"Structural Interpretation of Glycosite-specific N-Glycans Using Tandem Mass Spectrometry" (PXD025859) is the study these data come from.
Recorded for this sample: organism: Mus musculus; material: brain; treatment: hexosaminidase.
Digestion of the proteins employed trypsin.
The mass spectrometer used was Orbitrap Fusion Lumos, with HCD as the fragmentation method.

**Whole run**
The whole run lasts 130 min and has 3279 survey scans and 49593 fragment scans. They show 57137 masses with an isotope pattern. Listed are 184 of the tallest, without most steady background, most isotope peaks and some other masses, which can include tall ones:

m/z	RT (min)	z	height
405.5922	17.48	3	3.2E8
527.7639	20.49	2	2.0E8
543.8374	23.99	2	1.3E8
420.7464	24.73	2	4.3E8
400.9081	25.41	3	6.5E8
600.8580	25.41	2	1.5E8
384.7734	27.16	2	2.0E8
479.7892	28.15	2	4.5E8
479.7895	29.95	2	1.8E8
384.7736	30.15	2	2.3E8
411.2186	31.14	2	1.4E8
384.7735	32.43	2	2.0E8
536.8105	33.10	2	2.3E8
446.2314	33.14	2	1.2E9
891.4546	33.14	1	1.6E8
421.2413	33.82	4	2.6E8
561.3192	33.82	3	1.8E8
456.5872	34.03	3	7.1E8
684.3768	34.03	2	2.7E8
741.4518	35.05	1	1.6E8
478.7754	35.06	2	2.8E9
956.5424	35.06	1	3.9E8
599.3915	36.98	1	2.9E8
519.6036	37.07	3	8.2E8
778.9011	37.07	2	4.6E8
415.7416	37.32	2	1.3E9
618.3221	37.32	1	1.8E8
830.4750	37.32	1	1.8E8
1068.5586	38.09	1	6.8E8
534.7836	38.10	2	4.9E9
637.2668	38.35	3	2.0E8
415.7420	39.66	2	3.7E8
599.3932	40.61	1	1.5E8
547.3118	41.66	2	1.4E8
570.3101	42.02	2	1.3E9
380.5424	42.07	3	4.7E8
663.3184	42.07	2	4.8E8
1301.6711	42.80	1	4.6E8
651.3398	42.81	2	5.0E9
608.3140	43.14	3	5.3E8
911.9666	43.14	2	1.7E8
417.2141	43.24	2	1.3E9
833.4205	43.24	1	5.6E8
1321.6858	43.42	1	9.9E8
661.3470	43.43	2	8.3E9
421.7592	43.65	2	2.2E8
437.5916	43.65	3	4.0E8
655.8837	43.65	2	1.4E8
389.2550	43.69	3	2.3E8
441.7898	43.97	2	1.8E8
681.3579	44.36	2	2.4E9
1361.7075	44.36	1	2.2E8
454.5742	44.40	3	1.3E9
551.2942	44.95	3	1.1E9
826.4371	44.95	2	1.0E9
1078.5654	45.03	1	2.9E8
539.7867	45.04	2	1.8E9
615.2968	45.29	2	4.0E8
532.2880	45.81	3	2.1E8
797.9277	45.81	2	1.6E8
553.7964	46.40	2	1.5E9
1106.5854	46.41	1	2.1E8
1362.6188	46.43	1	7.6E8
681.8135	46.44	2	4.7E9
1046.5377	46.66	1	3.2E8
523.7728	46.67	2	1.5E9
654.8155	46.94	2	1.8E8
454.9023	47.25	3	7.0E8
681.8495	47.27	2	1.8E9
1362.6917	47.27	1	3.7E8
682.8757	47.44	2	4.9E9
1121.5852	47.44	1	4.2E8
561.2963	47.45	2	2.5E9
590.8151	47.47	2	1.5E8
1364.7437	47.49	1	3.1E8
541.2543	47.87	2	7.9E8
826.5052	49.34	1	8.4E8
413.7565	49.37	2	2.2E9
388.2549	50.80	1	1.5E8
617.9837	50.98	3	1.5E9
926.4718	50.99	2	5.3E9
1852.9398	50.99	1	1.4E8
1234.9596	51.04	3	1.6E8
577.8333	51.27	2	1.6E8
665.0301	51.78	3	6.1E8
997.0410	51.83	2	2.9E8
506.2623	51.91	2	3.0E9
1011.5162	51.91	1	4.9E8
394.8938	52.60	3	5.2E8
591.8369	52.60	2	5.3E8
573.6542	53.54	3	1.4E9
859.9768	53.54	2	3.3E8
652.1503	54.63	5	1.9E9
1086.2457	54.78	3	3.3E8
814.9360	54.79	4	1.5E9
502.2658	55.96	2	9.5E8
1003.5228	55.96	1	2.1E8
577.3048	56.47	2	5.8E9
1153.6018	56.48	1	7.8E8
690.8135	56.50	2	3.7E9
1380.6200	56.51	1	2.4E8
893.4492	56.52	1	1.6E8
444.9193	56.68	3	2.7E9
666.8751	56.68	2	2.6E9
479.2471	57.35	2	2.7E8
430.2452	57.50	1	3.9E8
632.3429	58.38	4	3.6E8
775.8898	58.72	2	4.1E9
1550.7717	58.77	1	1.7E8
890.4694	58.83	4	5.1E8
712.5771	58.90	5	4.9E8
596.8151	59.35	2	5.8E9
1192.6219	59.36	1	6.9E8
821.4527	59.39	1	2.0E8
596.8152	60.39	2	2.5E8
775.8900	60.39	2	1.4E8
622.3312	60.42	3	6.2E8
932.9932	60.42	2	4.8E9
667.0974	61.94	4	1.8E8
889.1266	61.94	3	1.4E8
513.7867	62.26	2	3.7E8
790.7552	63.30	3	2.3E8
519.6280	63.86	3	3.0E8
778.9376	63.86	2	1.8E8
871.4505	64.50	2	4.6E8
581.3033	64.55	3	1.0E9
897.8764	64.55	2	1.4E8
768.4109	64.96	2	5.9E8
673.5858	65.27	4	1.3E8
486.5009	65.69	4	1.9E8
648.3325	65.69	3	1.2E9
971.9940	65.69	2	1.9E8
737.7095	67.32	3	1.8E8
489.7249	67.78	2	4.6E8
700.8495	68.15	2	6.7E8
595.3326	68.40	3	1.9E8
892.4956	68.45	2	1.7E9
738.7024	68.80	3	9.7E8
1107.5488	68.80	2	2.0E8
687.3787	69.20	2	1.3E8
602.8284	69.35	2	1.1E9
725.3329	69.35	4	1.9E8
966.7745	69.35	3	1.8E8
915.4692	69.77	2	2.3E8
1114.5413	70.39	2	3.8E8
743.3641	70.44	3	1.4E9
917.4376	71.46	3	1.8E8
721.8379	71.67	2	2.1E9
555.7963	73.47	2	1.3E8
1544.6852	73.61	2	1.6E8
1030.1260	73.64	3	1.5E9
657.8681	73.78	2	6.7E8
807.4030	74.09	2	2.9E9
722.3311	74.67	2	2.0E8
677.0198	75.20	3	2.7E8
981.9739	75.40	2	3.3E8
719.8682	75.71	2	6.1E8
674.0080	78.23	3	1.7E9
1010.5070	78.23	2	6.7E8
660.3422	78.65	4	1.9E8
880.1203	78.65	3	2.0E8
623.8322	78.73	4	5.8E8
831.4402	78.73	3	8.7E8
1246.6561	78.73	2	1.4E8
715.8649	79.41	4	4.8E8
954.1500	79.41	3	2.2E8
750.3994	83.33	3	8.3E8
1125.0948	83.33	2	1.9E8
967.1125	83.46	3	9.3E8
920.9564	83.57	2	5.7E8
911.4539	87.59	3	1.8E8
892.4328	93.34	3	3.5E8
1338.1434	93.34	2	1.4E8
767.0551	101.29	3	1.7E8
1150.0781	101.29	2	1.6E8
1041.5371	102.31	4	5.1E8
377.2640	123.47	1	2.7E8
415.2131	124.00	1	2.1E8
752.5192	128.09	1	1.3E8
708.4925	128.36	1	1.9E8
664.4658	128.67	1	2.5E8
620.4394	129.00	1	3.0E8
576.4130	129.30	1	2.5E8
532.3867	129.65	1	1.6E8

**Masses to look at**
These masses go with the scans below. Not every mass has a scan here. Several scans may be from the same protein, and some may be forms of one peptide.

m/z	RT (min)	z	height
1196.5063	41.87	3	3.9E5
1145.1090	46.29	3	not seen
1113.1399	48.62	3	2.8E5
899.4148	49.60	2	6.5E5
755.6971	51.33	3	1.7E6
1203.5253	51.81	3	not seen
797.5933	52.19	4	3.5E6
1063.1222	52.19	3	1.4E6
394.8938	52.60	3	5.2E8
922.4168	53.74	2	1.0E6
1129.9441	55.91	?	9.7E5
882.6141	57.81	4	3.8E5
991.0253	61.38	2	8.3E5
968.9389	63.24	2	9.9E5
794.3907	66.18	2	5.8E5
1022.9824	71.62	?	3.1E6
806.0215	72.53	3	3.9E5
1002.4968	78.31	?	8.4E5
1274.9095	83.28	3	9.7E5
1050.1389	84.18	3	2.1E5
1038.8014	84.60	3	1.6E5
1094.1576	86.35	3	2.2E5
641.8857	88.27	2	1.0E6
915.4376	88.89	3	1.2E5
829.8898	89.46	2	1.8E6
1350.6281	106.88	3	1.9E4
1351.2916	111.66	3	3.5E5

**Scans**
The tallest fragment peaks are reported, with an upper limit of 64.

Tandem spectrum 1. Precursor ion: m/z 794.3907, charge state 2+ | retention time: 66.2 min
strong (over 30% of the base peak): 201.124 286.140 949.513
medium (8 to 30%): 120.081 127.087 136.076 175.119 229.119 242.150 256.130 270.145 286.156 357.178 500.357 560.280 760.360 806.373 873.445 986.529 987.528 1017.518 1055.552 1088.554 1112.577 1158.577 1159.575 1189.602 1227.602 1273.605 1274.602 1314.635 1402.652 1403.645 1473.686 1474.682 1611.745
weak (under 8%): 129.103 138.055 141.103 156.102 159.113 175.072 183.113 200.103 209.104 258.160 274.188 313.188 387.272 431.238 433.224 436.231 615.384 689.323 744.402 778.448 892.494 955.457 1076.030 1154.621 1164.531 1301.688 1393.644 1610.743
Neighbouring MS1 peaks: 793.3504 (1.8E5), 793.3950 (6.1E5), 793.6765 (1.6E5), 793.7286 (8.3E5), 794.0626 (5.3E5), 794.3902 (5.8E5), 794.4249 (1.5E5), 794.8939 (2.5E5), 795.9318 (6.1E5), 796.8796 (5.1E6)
Interpreted peaks:
- 175.119: y1 +R
- 274.188: y2 +V
- 387.272: y3 +I
- 500.357: y4 +I
- 615.384: y5 +D
- 778.448: y6 +Y
- 892.494: y7 +N
- 949.513: y8 +G
- 1112.577: y9 +Y
- 1227.602: y10 +D
- 1314.635: y11 +S
- 175.072: b2 +SS
- 256.130: b3-H2O
- 136.076: immonium Y
Candidate: SSVSDYGNYDIIVR (confident)

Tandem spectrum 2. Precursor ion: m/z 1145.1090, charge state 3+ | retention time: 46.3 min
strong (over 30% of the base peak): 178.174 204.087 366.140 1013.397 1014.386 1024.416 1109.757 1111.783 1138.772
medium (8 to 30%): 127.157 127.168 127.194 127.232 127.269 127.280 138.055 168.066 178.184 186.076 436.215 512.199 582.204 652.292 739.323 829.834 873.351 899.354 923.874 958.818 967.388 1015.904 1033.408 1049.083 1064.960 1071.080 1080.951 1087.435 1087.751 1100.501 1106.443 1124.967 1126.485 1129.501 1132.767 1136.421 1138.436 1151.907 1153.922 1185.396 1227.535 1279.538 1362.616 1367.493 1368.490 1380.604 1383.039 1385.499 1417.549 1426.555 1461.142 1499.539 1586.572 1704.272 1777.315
Interpreted peaks:
- 436.215: y4
- 652.292: y6 +SE
- 739.323: y7 +S
- 899.354: y8 +C[Carbamidomethyl]
- 1013.397: y9 +N
- 1126.485: y10 +I
- 1227.535: y11 +T
- 829.834: y15^2
- 873.351: y16^2 +S
- 923.874: y17^2 +T
- 967.388: y18^2 +S
- 1124.967: y21^2 +SIN[Deamidated]
- 1383.039: y26^2
- 1426.555: y27^2 +S
- 582.204: b5
- 1185.396: b11
- 1385.499: b13 +SI
- 1015.904: y19-H2O^2
- 1417.549: y27-H2O^2
- 1367.493: b13-H2O
- 1368.490: b13-NH3
Candidate: SESDYSDGDNDSIN[Deamidated]STSN[Deamidated]SNDTINC[Carbamidomethyl]SSESSSR (unlikely) / SESDYSDGDNDSIN[Deamidated]STSNSN[Deamidated]DTINC[Carbamidomethyl]SSESSSR (unlikely) / SESDYSDGDNDSINSTSN[Deamidated]SN[Deamidated]DTINC[Carbamidomethyl]SSESSSR (unlikely)

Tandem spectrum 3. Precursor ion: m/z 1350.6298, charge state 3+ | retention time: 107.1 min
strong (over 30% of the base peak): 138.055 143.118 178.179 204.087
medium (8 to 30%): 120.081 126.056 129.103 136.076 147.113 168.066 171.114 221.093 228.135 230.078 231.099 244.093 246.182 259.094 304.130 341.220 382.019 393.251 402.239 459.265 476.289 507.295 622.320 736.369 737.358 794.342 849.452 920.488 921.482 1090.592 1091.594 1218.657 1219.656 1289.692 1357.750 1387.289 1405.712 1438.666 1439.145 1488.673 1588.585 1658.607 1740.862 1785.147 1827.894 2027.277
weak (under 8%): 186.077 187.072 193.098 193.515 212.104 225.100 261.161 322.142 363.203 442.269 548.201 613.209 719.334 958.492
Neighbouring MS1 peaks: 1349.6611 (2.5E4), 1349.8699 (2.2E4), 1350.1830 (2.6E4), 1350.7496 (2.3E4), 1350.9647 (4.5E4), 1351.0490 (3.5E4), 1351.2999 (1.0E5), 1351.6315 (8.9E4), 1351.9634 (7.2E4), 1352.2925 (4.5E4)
Interpreted peaks:
- 147.113: y1 +K
- 246.182: y2 +V
- 393.251: y3 +F
- 507.295: y4 +N
- 622.320: y5 +D
- 736.369: y6 +N
- 849.452: y7 +L
- 920.488: y8 +A
- 1090.592: y10 +GI
- 1218.657: y12 +GA
- 1289.692: y13 +A
- 171.114: b2 +GI
- 341.220: b4 +LG
- 129.103: y1-H2O
- 719.334: y6-NH3
- 143.118: a2
- 244.093: DAG internal
- 304.130: GYT-H2O internal
- 322.142: GYT internal
- 120.081: immonium F
- 136.076: immonium Y
- 1219.656: y12 13C
Candidate: GILGYTEDQVVSC[Carbamidomethyl]DFNSNSHSSTFDAGAGIALNDNFVK (probable)

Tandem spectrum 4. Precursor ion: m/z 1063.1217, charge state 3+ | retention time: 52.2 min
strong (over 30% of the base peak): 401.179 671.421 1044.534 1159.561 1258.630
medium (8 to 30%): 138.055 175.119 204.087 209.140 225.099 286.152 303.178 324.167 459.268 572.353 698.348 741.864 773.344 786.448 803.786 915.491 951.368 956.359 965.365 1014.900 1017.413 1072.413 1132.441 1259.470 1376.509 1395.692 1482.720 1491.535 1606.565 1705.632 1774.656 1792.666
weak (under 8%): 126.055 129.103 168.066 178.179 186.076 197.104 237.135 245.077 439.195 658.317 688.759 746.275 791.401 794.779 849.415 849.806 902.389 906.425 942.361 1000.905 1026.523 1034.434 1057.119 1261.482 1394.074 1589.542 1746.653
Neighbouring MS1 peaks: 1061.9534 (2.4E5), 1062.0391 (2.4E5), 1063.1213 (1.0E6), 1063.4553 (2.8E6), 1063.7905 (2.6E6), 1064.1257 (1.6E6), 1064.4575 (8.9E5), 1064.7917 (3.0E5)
Interpreted peaks:
- 175.119: y1 +R
- 303.178: y2 +Q
- 459.268: y4 +GV
- 572.353: y5 +L
- 671.421: y6 +V
- 786.448: y7 +D
- 915.491: y8 +E
- 1044.534: y9 +E
- 1159.561: y10 +D
- 1258.630: y11 +V
- 1395.692: y12 +H
- 698.348: y12^2
- 1482.720: y13 +S
- 741.864: y13^2
- 791.401: y14^2 +V
- 906.425: y16^2 +DD
- 286.152: b2 +RE
- 401.179: b3 +D
- 658.317: b5 +KE
- 773.344: b6 +D
- 902.389: b7 +E
- 1017.413: b8 +D
- 1132.441: b9 +D
- 1261.482: b10 +E
- 1376.509: b11 +D
- 688.759: b11^2
- 1491.535: b12 +D
- 746.275: b12^2
- 1606.565: b13 +D
- 803.786: b13^2
- 1705.632: b14 +V
- 1792.666: b15 +S
- 965.365: b16^2 +H
- 1014.900: b17^2 +V
- 1072.413: b18^2 +D
- 1026.523: y9-H2O
- 1589.542: b13-NH3
- 794.779: b13-H2O^2
- 1774.656: b15-H2O
- 956.359: b16-H2O^2
- 1057.119: prec-H2O^3
- 197.104: SH-CO internal
- 209.140: HV-CO internal
- 225.099: SH internal
- 237.135: HV internal
- 245.077: ED internal
- 324.167: VSH internal
- 439.195: DVSH internal
Candidate: REDKEDEDDEDDDVSHVDEEDVLGVQR (confident)

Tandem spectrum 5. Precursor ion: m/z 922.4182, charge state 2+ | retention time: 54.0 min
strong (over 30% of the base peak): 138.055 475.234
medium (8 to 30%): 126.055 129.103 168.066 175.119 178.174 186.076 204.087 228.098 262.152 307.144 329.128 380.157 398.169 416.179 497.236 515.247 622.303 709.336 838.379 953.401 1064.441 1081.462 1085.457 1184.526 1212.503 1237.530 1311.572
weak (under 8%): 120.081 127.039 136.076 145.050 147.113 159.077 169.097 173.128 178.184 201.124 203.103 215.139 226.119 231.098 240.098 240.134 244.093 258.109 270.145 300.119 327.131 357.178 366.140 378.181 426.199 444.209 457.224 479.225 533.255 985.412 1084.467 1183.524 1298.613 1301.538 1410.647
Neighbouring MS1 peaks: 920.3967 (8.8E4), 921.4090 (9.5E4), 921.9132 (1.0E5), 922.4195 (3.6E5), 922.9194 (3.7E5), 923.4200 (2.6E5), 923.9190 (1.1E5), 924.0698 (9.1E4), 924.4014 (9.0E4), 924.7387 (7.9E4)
Interpreted peaks:
- 147.113: y1 +K
- 307.144: y2 +C[Carbamidomethyl]
- 378.181: y3 +A
- 475.234: y4 +P
- 622.303: y5 +F
- 709.336: y6 +S
- 838.379: y7 +E
- 953.401: y8 +D
- 1081.462: y9 +Q
- 1212.503: y10 +M
- 1311.572: y11 +V
- 1410.647: y12 +V
- 159.077: b2 +AS
- 533.255: b6
- 129.103: y1-H2O
- 457.224: y4-H2O
- 1064.441: y9-NH3
- 228.098: b3-H2O
- 416.179: b5-H2O
- 515.247: b6-H2O
- 169.097: PA internal
- 173.128: TV-CO internal
- 201.124: TV internal
- 244.093: QD internal
- 329.128: PAC[Carbamidomethyl] internal
- 120.081: immonium F
Candidate: ASSSTVVMQDESFPAC[Carbamidomethyl]K (confident)

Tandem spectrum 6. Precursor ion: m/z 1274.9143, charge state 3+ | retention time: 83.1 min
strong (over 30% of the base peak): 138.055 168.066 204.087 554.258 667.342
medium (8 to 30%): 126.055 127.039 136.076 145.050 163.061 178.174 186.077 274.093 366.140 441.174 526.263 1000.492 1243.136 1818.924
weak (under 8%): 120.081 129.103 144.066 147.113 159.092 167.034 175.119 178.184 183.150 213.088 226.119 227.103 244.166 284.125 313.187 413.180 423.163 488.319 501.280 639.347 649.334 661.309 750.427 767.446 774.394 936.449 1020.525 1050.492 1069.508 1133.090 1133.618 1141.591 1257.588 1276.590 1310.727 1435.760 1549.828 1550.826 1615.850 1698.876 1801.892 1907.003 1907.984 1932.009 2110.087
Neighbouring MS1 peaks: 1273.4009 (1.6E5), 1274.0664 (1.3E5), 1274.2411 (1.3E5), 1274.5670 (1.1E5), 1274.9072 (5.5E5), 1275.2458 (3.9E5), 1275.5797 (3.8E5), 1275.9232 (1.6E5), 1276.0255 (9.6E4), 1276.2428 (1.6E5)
Interpreted peaks:
- 175.119: y1 +R
- 488.319: y4 +SLI
- 1615.850: y15
- 441.174: b4
- 554.258: b5 +I
- 667.342: b6 +I
- 936.449: b9 +PGD
- 1050.492: b10 +N
- 423.163: b4-H2O
- 649.334: b6-H2O
- 1276.590: b12-H2O
- 413.180: a4
- 526.263: a5
- 639.347: a6
- 138.055: ox HexNAc fragment
- 144.066: ox HexNAc fragment
- 168.066: ox HexNAc-2H2O
- 186.077: ox HexNAc-H2O
- 204.087: ox HexNAc
- 366.140: ox HexHexNAc
- 1141.591: Y0^2
- 1243.136: Y1^2
- 120.081: immonium F
Candidate: DSTHIIPGDNPFNSSLVSLIR carrying about 1541 Da of N-glycan of unsettled composition (probable)

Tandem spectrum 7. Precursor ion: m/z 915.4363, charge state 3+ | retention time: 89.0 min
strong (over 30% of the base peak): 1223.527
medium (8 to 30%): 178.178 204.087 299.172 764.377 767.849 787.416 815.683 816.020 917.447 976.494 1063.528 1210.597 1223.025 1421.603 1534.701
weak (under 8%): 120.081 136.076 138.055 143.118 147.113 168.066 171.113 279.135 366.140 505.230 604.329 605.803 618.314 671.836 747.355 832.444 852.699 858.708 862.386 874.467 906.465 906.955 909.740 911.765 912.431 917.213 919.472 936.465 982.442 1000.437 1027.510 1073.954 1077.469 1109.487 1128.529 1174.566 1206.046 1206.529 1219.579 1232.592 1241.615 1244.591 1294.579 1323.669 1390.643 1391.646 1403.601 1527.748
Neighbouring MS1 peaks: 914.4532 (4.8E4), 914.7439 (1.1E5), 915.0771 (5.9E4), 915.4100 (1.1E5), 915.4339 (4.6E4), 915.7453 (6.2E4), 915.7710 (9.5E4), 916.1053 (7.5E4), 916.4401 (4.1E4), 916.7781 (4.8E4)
Interpreted peaks:
- 147.113: y1 +K
- 604.329: y5
- 832.444: y7 +DI
- 919.472: y8 +S
- 976.494: y9 +G
- 1063.528: y10 +S
- 1210.597: y11 +F
- 605.803: y11^2
- 1323.669: y12 +I
- 505.230: b4
- 618.314: b5 +L
- 747.355: b6 +E
- 862.386: b7 +D
- 1077.469: b9 +SQ
- 1206.529: b10 +E
- 1421.603: b12 +SQ
- 1534.701: b13 +I
- 1403.601: b12-H2O
- 120.081: immonium F
Candidate: LEDFLEDSQESQIFSGSDISQLEK (confident)

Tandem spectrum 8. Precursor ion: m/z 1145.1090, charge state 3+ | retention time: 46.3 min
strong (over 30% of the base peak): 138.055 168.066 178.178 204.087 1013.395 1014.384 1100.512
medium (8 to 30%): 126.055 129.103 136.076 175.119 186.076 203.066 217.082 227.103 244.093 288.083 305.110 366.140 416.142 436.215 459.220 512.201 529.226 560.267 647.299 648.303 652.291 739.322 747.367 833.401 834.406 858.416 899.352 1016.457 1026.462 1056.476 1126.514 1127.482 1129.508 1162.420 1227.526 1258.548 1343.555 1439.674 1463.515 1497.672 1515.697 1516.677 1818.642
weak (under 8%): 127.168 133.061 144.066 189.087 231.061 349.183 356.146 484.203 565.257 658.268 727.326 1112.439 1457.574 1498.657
Interpreted peaks:
- 175.119: y1 +R
- 349.183: y3 +SS
- 436.215: y4 +S
- 565.257: y5 +E
- 652.291: y6 +S
- 739.322: y7 +S
- 899.352: y8 +C[Carbamidomethyl]
- 1014.384: y9 +N[Deamidated]
- 1457.574: y13
- 217.082: b2 +SE
- 189.087: a2
- 136.076: immonium Y
Candidate: SESDYSDGDNDSINSTSNSNDTIN[Deamidated]C[Carbamidomethyl]SSESSSR picked at isotope +1 (unlikely) / SESDYSDGDNDSIN[Deamidated]STSNSNDTIN[Deamidated]C[Carbamidomethyl]SSESSSR (unlikely) / SESDYSDGDN[Deamidated]DSINSTSNSNDTIN[Deamidated]C[Carbamidomethyl]SSESSSR (unlikely) / SESDYSDGDN[Deamidated]DSLNSTSNSNDTIN[Deamidated]C[Carbamidomethyl]SSESSSR (unlikely)

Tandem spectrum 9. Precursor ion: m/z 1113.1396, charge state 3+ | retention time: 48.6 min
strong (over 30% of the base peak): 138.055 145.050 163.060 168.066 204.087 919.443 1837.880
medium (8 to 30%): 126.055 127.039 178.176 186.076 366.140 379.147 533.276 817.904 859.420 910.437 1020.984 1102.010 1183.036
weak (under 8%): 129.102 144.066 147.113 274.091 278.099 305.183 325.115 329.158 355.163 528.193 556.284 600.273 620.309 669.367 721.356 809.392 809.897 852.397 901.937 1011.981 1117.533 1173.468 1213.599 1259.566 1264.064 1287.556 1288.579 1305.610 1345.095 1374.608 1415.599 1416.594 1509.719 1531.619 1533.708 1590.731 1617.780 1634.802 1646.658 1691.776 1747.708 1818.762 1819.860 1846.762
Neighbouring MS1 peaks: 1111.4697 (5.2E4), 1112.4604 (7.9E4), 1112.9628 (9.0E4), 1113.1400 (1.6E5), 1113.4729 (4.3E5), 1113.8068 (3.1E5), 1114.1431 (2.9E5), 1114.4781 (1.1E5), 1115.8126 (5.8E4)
Interpreted peaks:
- 147.113: y1 +K
- 305.183: y3 +GT
- 533.276: y5 +PM
- 620.309: y6 +S
- 721.356: y7 +T
- 852.397: y8 +M
- 329.158: b3 +RGD
- 556.284: b5 +LN
- 669.367: b6 +I
- 129.102: y1-H2O
- 138.055: ox HexNAc fragment
- 144.066: ox HexNAc fragment
- 168.066: ox HexNAc-2H2O
- 186.076: ox HexNAc-H2O
- 204.087: ox HexNAc
- 366.140: ox HexHexNAc
- 528.193: ox Hex2HexNAc
- 817.904: Y0^2
- 919.443: Y1^2
- 1020.984: Y2^2
- 1102.010: Y3^2
- 1183.036: Y4^2
- 1264.064: Y5^2
- 1634.802: Y0
- 1837.880: Y1
Candidate: RGDLNINMTSPMGTK, glycosylated (about 1703 Da of glycan, composition uncertain) (probable)

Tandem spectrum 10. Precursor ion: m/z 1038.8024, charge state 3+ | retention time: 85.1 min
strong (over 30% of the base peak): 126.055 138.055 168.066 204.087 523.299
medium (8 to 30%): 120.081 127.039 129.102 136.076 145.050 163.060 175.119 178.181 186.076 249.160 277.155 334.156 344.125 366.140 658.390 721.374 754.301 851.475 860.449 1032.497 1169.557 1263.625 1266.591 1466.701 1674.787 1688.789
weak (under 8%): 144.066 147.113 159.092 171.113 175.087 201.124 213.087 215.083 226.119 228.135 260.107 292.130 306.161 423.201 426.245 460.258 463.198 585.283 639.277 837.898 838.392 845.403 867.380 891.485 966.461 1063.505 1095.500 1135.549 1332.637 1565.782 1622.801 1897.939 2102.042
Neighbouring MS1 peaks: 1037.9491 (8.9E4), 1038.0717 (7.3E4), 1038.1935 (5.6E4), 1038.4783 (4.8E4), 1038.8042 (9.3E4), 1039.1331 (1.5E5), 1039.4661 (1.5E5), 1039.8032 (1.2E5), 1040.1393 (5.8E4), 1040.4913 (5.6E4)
Interpreted peaks: -
Candidate: no peptide assigned

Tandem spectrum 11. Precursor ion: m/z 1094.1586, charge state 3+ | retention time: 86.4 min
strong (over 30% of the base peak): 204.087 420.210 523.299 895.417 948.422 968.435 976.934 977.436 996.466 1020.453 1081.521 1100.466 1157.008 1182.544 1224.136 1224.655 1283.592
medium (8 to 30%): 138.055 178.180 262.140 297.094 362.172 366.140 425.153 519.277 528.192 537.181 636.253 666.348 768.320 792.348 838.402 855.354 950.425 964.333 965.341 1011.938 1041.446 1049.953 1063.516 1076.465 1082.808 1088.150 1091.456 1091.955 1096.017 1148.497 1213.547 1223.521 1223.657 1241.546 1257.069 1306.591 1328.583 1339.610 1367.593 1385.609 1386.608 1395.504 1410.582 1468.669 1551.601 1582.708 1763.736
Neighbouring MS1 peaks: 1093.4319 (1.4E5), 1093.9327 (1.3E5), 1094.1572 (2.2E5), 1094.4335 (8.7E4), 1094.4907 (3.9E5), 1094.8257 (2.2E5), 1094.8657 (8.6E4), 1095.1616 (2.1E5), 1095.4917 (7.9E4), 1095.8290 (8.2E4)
Interpreted peaks:
- 262.140: y2 +DK
- 420.210: y4 +SA
- 519.277: y5 +V
- 666.348: y6 +F
- 838.402: y8 +GD
- 895.417: y9 +G
- 996.466: y10 +T
- 1182.544: y11 +W
- 1283.592: y12 +T
- 1468.669: y14 +GQ
- 1582.708: y15 +N
- 948.422: y18^2 +PSE
- 976.934: y19^2 +G
- 1020.453: y20^2 +S
- 1100.466: y21^2 +C[Carbamidomethyl]
- 1157.008: y22^2 +L
- 1213.547: y23^2 +L
- 1257.069: y24^2 +S
- 362.172: b3 +VFD
- 768.320: b7
- 855.354: b8 +S
- 968.435: b9 +L
- 1081.521: b10 +L
- 1241.546: b11 +C[Carbamidomethyl]
- 1328.583: b12 +S
- 1385.609: b13 +G
- 1011.938: y20-NH3^2
- 1091.456: y21-H2O^2
- 1091.955: y21-NH3^2
- 1148.497: y22-NH3^2
- 950.425: b9-H2O
- 1063.516: b10-H2O
- 1367.593: b13-H2O
- 1088.150: prec-H2O^3
- 977.436: y19^2 13C
- 1386.608: b13 13C
Candidate: VFDAGDYSLLC[Carbamidomethyl]SGPSENGQTWTGGDFVSADK (confident)

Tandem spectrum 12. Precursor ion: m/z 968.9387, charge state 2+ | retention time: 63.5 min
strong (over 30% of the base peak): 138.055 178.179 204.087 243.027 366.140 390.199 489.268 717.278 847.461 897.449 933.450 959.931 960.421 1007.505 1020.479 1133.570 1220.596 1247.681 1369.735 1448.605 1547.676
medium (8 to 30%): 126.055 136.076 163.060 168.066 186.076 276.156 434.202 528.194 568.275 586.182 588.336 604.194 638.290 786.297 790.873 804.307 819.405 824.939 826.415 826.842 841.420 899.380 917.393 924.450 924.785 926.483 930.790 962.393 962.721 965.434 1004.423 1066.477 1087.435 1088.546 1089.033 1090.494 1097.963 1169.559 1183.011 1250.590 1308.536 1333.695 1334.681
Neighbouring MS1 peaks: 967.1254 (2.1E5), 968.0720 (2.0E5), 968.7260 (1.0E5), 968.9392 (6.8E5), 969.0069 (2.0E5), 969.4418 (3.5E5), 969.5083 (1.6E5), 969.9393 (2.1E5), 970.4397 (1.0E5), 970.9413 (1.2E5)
Interpreted peaks: -
Candidate: no reliable match

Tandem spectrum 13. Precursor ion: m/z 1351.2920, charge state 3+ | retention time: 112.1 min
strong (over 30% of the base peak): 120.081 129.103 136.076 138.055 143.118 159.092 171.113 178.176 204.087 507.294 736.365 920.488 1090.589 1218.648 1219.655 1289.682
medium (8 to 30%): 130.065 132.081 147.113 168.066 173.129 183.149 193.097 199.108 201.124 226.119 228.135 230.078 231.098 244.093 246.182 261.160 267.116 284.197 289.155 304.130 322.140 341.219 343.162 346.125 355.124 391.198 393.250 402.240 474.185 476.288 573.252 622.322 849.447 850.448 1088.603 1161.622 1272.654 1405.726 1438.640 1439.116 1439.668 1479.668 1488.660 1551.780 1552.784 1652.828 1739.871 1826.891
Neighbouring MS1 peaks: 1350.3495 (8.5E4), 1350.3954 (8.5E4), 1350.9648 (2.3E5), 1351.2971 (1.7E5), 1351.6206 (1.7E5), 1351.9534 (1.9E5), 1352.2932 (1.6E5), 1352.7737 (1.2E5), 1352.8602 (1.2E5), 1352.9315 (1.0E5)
Interpreted peaks:
- 147.113: y1 +K
- 246.182: y2 +V
- 393.250: y3 +F
- 507.294: y4 +N
- 622.322: y5 +D
- 736.365: y6 +N
- 849.447: y7 +L
- 920.488: y8 +A
- 1090.589: y10 +GI
- 1161.622: y11 +A
- 1218.648: y12 +G
- 1289.682: y13 +A
- 1551.780: y15 +FD
- 1652.828: y16 +T
- 1739.871: y17 +S
- 1826.891: y18 +S
- 171.113: b2 +GI
- 284.197: b3 +L
- 341.219: b4 +G
- 129.103: y1-H2O
- 1272.654: y13-NH3
- 143.118: a2
- 228.135: QV internal
- 230.078: ND internal
- 231.098: TE internal
- 244.093: DQ internal
- 304.130: GYT-H2O internal
- 322.140: GYT internal
- 343.162: DQV internal
- 346.125: TED internal
- 474.185: TEDQ internal
- 120.081: immonium F
- 136.076: immonium Y
- 850.448: y7 13C
- 1219.655: y12 13C
- 1552.784: y15 13C
Candidate: GILGYTEDQVVSC[Carbamidomethyl]DFNSN[Deamidated]SHSSTFDAGAGIALNDNFVK picked at isotope +1 (unlikely) / GILGYTEDQVVSC[Carbamidomethyl]DFN[Deamidated]SNSHSSTFDAGAGIALNDNFVK picked at isotope +1 (unlikely) / GILGYTEDQVVSC[Carbamidomethyl]DFN[Deamidated]SN[Deamidated]SHSSTFDAGAGIALNDNFVK (unlikely)

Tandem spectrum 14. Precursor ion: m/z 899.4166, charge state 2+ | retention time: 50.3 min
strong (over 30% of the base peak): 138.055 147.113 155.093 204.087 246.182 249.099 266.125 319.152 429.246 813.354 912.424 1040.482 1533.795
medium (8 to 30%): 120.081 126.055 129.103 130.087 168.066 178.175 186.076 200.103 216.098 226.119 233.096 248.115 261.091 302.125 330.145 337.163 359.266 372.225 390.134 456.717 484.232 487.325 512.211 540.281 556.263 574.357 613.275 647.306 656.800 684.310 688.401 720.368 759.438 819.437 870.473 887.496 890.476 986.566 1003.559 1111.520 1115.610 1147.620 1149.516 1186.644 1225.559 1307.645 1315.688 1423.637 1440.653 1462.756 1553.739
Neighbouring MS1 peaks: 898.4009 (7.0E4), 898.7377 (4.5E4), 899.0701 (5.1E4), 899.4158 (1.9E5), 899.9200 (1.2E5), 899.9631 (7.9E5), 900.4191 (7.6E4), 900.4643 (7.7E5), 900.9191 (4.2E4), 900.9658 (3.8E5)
Interpreted peaks:
- 147.113: y1 +K
- 372.225: y3 +PQ
- 429.246: y4 +G
- 720.368: y6 +YQ
- 819.437: y7 +V
- 890.476: y8 +A
- 1003.559: y9 +I
- 1147.620: y11 +GS
- 1307.645: y12 +C[Carbamidomethyl]
- 261.091: b2 +ME
- 390.134: b3 +E
- 129.103: y1-H2O
- 130.087: y1-NH3
- 540.281: y5-NH3
- 233.096: a2
Candidate: MEETC[Carbamidomethyl]GSIAVYQGPQK (confident)

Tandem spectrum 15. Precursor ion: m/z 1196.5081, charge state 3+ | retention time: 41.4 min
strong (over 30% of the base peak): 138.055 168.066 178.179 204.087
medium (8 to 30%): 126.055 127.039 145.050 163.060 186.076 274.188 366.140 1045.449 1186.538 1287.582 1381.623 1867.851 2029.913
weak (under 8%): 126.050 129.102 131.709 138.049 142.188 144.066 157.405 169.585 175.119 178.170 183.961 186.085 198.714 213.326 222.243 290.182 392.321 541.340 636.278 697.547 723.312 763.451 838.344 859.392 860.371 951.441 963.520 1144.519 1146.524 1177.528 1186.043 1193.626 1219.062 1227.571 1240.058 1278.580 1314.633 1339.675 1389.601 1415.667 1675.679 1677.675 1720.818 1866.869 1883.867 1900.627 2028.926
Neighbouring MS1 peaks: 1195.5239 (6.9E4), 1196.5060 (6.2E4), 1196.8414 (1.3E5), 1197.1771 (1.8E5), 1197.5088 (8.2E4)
Interpreted peaks:
- 175.119: y1 +R
- 274.188: y2 +V
- 636.278: y5 +SC[Carbamidomethyl]D
- 723.312: y6 +S
- 860.371: y7 +H
- 1045.449: y9 +GQ
- 1144.519: y10 +V
- 1314.633: y12 +GI
- 1415.667: y13 +T
- 951.441: y17^2
- 1227.571: b11
- 1883.867: y17-H2O
- 138.055: ox HexNAc fragment
- 144.066: ox HexNAc fragment
- 168.066: ox HexNAc-2H2O
- 186.076: ox HexNAc-H2O
- 204.087: ox HexNAc
- 366.140: ox HexHexNAc
- 1186.043: Y0^2
- 1287.582: Y1^2
- 1186.538: Y0^2 13C
Candidate: WPADKEN[Glycan:HexNAc2Hex5]DTGIVGQHSSC[Carbamidomethyl]DVR (probable)

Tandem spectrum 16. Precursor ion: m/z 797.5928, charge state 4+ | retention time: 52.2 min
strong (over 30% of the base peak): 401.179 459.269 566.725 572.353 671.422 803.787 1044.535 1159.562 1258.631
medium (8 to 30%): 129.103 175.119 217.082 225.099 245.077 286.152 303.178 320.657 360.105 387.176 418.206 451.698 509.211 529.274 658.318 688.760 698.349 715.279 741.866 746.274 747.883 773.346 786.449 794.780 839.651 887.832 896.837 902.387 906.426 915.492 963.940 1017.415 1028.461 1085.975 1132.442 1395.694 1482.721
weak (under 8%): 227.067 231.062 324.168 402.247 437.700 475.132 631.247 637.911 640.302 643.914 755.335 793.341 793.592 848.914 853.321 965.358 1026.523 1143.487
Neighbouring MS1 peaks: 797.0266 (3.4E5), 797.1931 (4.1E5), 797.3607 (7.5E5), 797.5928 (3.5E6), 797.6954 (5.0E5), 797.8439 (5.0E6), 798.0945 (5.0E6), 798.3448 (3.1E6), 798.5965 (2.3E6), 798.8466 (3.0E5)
The same neutral mass as scan 4, in a different charge state and at about the same time. Shared peaks include that scan's y9, y10, y11, y12, y12^2, y13, y13^2 and y16^2.
Interpreted peaks:
- 175.119: y1 +R
- 303.178: y2 +Q
- 402.247: y3 +V
- 459.269: y4 +G
- 572.353: y5 +L
- 671.422: y6 +V
- 786.449: y7 +D
- 915.492: y8 +E
- 1044.535: y9 +E
- 1159.562: y10 +D
- 1258.631: y11 +V
- 1395.694: y12 +H
- 698.349: y12^2
- 1482.721: y13 +S
- 741.866: y13^2
- 848.914: y15^2 +DV
- 906.426: y16^2 +D
- 963.940: y17^2 +D
- 1028.461: y18^2 +E
- 1085.975: y19^2 +D
- 1143.487: y20^2 +D
- 286.152: b2 +RE
- 401.179: b3 +D
- 529.274: b4 +K
- 658.318: b5 +E
- 773.346: b6 +D
- 387.176: b6^2
- 902.387: b7 +E
- 451.698: b7^2
- 1017.415: b8 +D
- 509.211: b8^2
- 1132.442: b9 +D
- 566.725: b9^2
- 631.247: b10^2 +E
- 688.760: b11^2 +D
- 746.274: b12^2 +D
- 803.787: b13^2 +D
- 853.321: b14^2 +V
- 896.837: b15^2 +S
- 643.914: b16^3 +H
- 715.279: b18^3 +VD
- 839.651: b21^3 +EED
- 1026.523: y9-H2O
- 640.302: b5-H2O
- 320.657: b5-H2O^2
- 755.335: b6-H2O
- 794.780: b13-H2O^2
- 887.832: b15-H2O^2
- 793.341: prec-NH3^4
- 217.082: ED-CO internal
- 225.099: SH internal
- 227.067: ED-H2O internal
- 231.062: DD internal
- 245.077: ED internal
- 324.168: VSH internal
- 360.105: DED internal
- 475.132: DEDD internal
- 793.592: prec-NH3^4 13C
Candidate: REDKEDEDDEDDDVSHVDEEDVLGVQR (confident)

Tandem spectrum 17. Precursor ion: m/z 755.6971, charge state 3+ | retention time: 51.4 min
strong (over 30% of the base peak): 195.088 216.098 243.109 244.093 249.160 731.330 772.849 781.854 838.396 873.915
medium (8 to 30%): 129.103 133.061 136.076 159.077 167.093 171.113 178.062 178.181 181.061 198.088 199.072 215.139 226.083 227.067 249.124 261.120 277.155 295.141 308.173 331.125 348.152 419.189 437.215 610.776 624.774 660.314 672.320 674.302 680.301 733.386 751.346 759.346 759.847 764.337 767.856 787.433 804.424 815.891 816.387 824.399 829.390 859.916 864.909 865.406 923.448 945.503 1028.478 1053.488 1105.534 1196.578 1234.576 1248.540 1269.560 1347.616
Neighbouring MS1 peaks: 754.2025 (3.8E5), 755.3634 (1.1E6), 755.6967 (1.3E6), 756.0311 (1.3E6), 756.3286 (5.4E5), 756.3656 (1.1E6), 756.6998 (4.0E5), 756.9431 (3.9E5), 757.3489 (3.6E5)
Interpreted peaks:
- 133.061: y1 +N
- 261.120: y2 +Q
- 348.152: y3 +S
- 419.189: y4 +A
- 195.088: b2 +GH
- 308.173: b3 +L
- 437.215: b4 +E
- 680.301: b6 +NE
- 1248.540: b12
- 624.774: b12^2
- 1347.616: b13 +V
- 731.330: b14^2 +N
- 781.854: b15^2 +T
- 838.396: b16^2 +L
- 873.915: b17^2 +A
- 923.448: b18^2 +V
- 243.109: y2-H2O
- 244.093: y2-NH3
- 331.125: y3-NH3
- 772.849: b15-H2O^2
- 829.390: b16-H2O^2
- 864.909: b17-H2O^2
- 865.406: b17-NH3^2
- 167.093: a2
- 159.077: AS internal
- 171.113: AV internal
- 198.088: NT-H2O internal
- 215.139: TL internal
- 216.098: NT internal
- 136.076: immonium Y
Candidate: GHLENEGGPHGYVNTLAVASQN picked at isotope +1 (probable)

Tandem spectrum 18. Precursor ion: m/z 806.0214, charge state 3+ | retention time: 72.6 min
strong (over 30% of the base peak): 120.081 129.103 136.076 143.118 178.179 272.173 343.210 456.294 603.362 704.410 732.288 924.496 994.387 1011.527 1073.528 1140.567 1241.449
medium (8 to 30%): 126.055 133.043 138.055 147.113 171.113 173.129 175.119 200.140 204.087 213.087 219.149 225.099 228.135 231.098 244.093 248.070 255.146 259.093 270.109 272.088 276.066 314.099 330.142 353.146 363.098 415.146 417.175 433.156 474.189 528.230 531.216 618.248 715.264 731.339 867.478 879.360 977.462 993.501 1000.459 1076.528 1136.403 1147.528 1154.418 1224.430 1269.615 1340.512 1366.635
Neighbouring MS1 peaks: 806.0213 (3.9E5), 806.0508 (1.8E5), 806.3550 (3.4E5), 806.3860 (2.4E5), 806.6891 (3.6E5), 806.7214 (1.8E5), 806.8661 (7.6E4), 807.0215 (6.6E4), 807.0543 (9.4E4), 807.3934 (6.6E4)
Interpreted peaks:
- 330.142: y3 +HSS
- 417.175: y4 +S
- 531.216: y5 +N
- 618.248: y6 +S
- 732.288: y7 +N
- 879.360: y8 +F
- 994.387: y9 +D
- 1154.418: y10 +C[Carbamidomethyl]
- 1241.449: y11 +S
- 1340.512: y12 +V
- 171.113: b2 +GI
- 977.462: b9
- 1076.528: b10 +V
- 715.264: y7-NH3
- 1136.403: y10-H2O
- 1224.430: y11-NH3
- 143.118: a2
- 363.098: SC[Carbamidomethyl]D internal
- 120.081: immonium F
- 133.043: immonium C(cam)
- 136.076: immonium Y
Candidate: GILGYTEDQVVSC[Carbamidomethyl]DFNSNSHSS (confident)

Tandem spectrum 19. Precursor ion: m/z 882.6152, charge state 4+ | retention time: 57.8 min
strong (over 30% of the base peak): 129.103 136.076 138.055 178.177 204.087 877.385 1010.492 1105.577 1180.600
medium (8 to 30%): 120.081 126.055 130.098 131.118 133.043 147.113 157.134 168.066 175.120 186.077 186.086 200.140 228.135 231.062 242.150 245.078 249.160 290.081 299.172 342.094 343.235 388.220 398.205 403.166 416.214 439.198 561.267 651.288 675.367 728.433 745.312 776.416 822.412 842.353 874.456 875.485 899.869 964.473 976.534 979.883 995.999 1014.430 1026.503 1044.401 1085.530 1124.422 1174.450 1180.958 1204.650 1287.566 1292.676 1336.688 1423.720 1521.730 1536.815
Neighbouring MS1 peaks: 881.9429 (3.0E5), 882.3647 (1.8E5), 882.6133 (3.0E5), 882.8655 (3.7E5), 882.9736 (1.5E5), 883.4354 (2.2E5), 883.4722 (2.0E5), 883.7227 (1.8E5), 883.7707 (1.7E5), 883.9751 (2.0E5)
Interpreted peaks:
- 175.120: y1 +R
- 651.288: y6
- 877.385: y8 +PE
- 439.198: y8^2
- 1014.430: y9 +H
- 1287.566: y11 +LC[Carbamidomethyl]
- 745.312: y13^2 +SD
- 842.353: y15^2 +GH
- 899.869: y16^2 +N[Deamidated]
- 979.883: y17^2 +C[Carbamidomethyl]
- 1044.401: y18^2 +E
- 1124.422: y19^2 +C[Carbamidomethyl]
- 1180.958: y20^2 +L
- 416.214: b5
- 398.205: b5-H2O
- 561.267: b6-H2O
- 388.220: a5
- 299.172: LGQ internal
- 403.166: C[Carbamidomethyl]EL internal
- 133.043: immonium C(cam)
- 136.076: immonium Y
Candidate: TGSGLYLGQC[Carbamidomethyl]ELC[Carbamidomethyl]EC[Carbamidomethyl]N[Deamidated]GHSDLC[Carbamidomethyl]HPETGAC[Carbamidomethyl]SR picked at isotope +1 (probable)

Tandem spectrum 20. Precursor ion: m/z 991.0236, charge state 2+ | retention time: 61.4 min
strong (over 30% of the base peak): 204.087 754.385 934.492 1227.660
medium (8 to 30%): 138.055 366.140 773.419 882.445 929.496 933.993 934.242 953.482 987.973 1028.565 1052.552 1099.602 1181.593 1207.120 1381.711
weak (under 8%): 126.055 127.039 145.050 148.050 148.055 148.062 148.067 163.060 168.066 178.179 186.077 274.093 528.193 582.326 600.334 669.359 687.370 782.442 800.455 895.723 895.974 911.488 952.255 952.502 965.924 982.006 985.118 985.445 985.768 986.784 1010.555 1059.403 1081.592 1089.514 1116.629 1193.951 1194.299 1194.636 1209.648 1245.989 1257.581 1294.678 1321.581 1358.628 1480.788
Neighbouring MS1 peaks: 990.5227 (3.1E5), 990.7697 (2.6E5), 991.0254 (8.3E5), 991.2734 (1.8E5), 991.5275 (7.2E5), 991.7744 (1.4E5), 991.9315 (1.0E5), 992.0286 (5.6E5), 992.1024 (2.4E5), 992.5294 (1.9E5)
Interpreted peaks:
- 754.385: y8
- 882.445: y9 +Q
- 953.482: y10 +A
- 1052.552: y11 +V
- 1181.593: y12 +E
- 1294.678: y13 +L
- 1480.788: y15 +VS
- 600.334: b7
- 687.370: b8 +S
- 800.455: b9 +L
- 929.496: b10 +E
- 1028.565: b11 +V
- 1099.602: b12 +A
- 1227.660: b13 +Q
- 582.326: b7-H2O
- 669.359: b8-H2O
- 782.442: b9-H2O
- 911.488: b10-H2O
- 1010.555: b11-H2O
- 1081.592: b12-H2O
- 1209.648: b13-H2O
Candidate: AASISAVSLEVAQPGPSSGPR (probable)

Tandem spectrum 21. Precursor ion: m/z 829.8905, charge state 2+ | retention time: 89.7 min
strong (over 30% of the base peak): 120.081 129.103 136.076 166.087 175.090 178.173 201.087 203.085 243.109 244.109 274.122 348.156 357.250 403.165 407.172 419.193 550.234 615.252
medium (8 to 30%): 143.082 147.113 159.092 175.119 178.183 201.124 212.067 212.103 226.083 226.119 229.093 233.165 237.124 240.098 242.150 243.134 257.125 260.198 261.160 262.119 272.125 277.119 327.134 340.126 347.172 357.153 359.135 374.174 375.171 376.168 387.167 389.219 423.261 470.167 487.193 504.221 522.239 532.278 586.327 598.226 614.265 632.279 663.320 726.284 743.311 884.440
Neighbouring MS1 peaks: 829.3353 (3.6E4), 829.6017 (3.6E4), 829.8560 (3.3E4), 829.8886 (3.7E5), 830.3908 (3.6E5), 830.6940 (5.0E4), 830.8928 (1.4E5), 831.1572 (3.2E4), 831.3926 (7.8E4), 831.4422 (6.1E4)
Interpreted peaks:
- 166.087: y1 +F
- 237.124: y2 +A
- 203.085: b2 +MA
- 274.122: b3 +A
- 403.165: b4 +E
- 550.234: b5 +F
- 663.320: b6 +I
- 347.172: y3-H2O
- 348.156: y3-NH3
- 175.090: a2
- 375.171: a4
- 522.239: a5
- 272.125: AAE internal
- 357.153: NNQ internal
- 389.219: FIQ internal
- 419.193: AAEF internal
- 504.221: QFNN internal
- 120.081: immonium F
Candidate: MAAEFIQQFNNQAF (confident)

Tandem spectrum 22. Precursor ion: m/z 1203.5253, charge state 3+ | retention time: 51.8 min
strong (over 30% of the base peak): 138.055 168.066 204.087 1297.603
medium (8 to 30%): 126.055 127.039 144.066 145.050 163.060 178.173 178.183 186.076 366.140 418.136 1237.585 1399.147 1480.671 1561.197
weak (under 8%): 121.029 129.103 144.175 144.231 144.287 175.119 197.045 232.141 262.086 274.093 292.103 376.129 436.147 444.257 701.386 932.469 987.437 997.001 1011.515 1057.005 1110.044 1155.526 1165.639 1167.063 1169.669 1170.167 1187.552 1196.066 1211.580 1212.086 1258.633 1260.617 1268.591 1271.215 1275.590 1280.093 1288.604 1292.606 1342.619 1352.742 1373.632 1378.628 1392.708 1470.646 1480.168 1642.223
Interpreted peaks:
- 175.119: y1 +R
- 444.257: y4 +PTA
- 932.469: y8
- 262.086: b2 +TC[Carbamidomethyl]
- 376.129: b3 +N
- 1057.005: y18-NH3^2
- 138.055: ox HexNAc fragment
- 144.066: ox HexNAc fragment
- 168.066: ox HexNAc-2H2O
- 186.076: ox HexNAc-H2O
- 204.087: ox HexNAc
- 366.140: ox HexHexNAc
- 1196.066: Y0^2
- 1297.603: Y1^2
- 1399.147: Y2^2
- 1480.168: Y3^2
- 1561.197: Y4^2
- 1642.223: Y5^2
- 1480.671: Y3^2 13C
Candidate: TC[Carbamidomethyl]NPETFPLRNESLQC[Carbamidomethyl]PTAR, glycosylated (about 1216 Da of glycan, composition uncertain), taking the precursor as the M+1 isotope peak (probable)

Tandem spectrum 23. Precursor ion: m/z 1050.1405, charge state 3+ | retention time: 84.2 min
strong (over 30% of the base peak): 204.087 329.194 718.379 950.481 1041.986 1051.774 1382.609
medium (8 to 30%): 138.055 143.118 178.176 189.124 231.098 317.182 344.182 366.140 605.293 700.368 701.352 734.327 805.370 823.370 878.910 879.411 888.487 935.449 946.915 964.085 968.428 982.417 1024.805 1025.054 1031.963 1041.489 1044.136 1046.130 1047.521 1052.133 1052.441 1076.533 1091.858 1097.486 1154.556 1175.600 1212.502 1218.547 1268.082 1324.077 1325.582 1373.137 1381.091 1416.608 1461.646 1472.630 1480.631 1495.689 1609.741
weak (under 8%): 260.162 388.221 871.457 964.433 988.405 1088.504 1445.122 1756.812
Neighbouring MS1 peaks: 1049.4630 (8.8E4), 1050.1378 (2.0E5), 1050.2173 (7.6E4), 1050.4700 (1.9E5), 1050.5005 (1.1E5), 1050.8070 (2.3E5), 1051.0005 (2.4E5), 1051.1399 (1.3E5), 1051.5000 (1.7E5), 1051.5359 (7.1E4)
Relative to scan 3, the neutral mass is about 901.47 Da lighter. Moved by the same mass: scan 3's y10 to 189.124 (y2 here), y12 to 317.182 (y4 here), y13 to 388.221 (y5 here).
Interpreted peaks:
- 189.124: y2 +GI
- 260.162: y3 +A
- 317.182: y4 +G
- 388.221: y5 +A
- 1076.533: b10
- 1175.600: b11 +V
- 1381.091: b25^2
- 1416.608: b26^2 +A
- 1445.122: b27^2 +G
- 1480.631: b28^2 +A
- 143.118: a2
- 1044.136: prec-H2O^3
Candidate: GILGYTEDQVVSC[Carbamidomethyl]DFNSNSHSSTFDAGAGI (possible)

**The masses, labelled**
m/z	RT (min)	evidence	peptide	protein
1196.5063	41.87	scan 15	WPADKEN[Glycan:HexNAc2Hex5]DTGIVGQHSSC[Carbamidomethyl]DVR	Entpd2
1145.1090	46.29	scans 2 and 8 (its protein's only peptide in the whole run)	SESDYSDGDNDSINSTSNSNDTIN[Deamidated]C[Carbamidomethyl]SSESSSR picked at isotope +1 (only a guess)	Iqsec1, if the peptide is right (rests on one peptide)
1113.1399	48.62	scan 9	RGDLNINMTSPMGTK carrying about 1703 Da of N-glycan of unsettled composition	Pcsk2
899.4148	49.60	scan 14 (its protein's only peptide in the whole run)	MEETC[Carbamidomethyl]GSIAVYQGPQK	Rasa2 (rests on one peptide)
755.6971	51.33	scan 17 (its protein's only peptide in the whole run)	GHLENEGGPHGYVNTLAVASQN picked at isotope +1	Tmem121b (rests on one peptide)
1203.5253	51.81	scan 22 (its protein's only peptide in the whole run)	TC[Carbamidomethyl]NPETFPLRNESLQC[Carbamidomethyl]PTAR with an N-glycan of about 1216 Da, composition not settled, taking the precursor as the M+1 isotope peak	Slc44a2 (rests on one peptide)
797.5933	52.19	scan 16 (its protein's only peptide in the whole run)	REDKEDEDDEDDDVSHVDEEDVLGVQR	Pex14 (rests on one peptide)
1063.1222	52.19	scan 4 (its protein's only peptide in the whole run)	REDKEDEDDEDDDVSHVDEEDVLGVQR	Pex14 (rests on one peptide)
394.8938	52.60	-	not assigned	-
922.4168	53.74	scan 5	ASSSTVVMQDESFPAC[Carbamidomethyl]K	Map1b (or a close relative)
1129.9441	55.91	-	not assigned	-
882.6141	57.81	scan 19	TGSGLYLGQC[Carbamidomethyl]ELC[Carbamidomethyl]EC[Carbamidomethyl]N[Deamidated]GHSDLC[Carbamidomethyl]HPETGAC[Carbamidomethyl]SR picked at isotope +1	Hspg2
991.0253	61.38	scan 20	AASISAVSLEVAQPGPSSGPR	Hspg2
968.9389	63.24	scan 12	not assigned	-
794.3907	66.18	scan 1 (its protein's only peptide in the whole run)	SSVSDYGNYDIIVR	S1pr1 (rests on one peptide)
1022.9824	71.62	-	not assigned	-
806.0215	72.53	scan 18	GILGYTEDQVVSC[Carbamidomethyl]DFNSNSHSS	Gapdh
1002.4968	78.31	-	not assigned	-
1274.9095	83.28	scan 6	DSTHIIPGDNPFNSSLVSLIR with an N-glycan of about 1541 Da, composition not settled	Tenm2
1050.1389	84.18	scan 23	GILGYTEDQVVSC[Carbamidomethyl]DFNSNSHSSTFDAGAGI (uncertain)	Gapdh, if the peptide is right
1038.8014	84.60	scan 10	not assigned	-
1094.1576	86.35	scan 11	VFDAGDYSLLC[Carbamidomethyl]SGPSENGQTWTGGDFVSADK	Wdr7
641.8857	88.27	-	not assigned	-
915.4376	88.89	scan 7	LEDFLEDSQESQIFSGSDISQLEK	Dst
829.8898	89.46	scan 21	MAAEFIQQFNNQAF	Nsf
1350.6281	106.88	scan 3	GILGYTEDQVVSC[Carbamidomethyl]DFNSNSHSSTFDAGAGIALNDNFVK	Gapdh
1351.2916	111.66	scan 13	GILGYTEDQVVSC[Carbamidomethyl]DFNSN[Deamidated]SHSSTFDAGAGIALNDNFVK picked at isotope +1 (uncertain)	Gapdh

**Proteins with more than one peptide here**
- Scans 3, 13 and 18: 2 peptides of Glyceraldehyde-3-phosphate dehydrogenase (Gapdh, P16858). These scans cover residues 270-307 of its 333 residues. Scan 23 may belong here too.
- Scans 19 and 20: 2 peptides of Basement membrane-specific heparan sulfate proteoglycan core protein (Hspg2, E9PZ16). These scans cover residues 1503-1523 and 1551-1581 of its 4383 residues.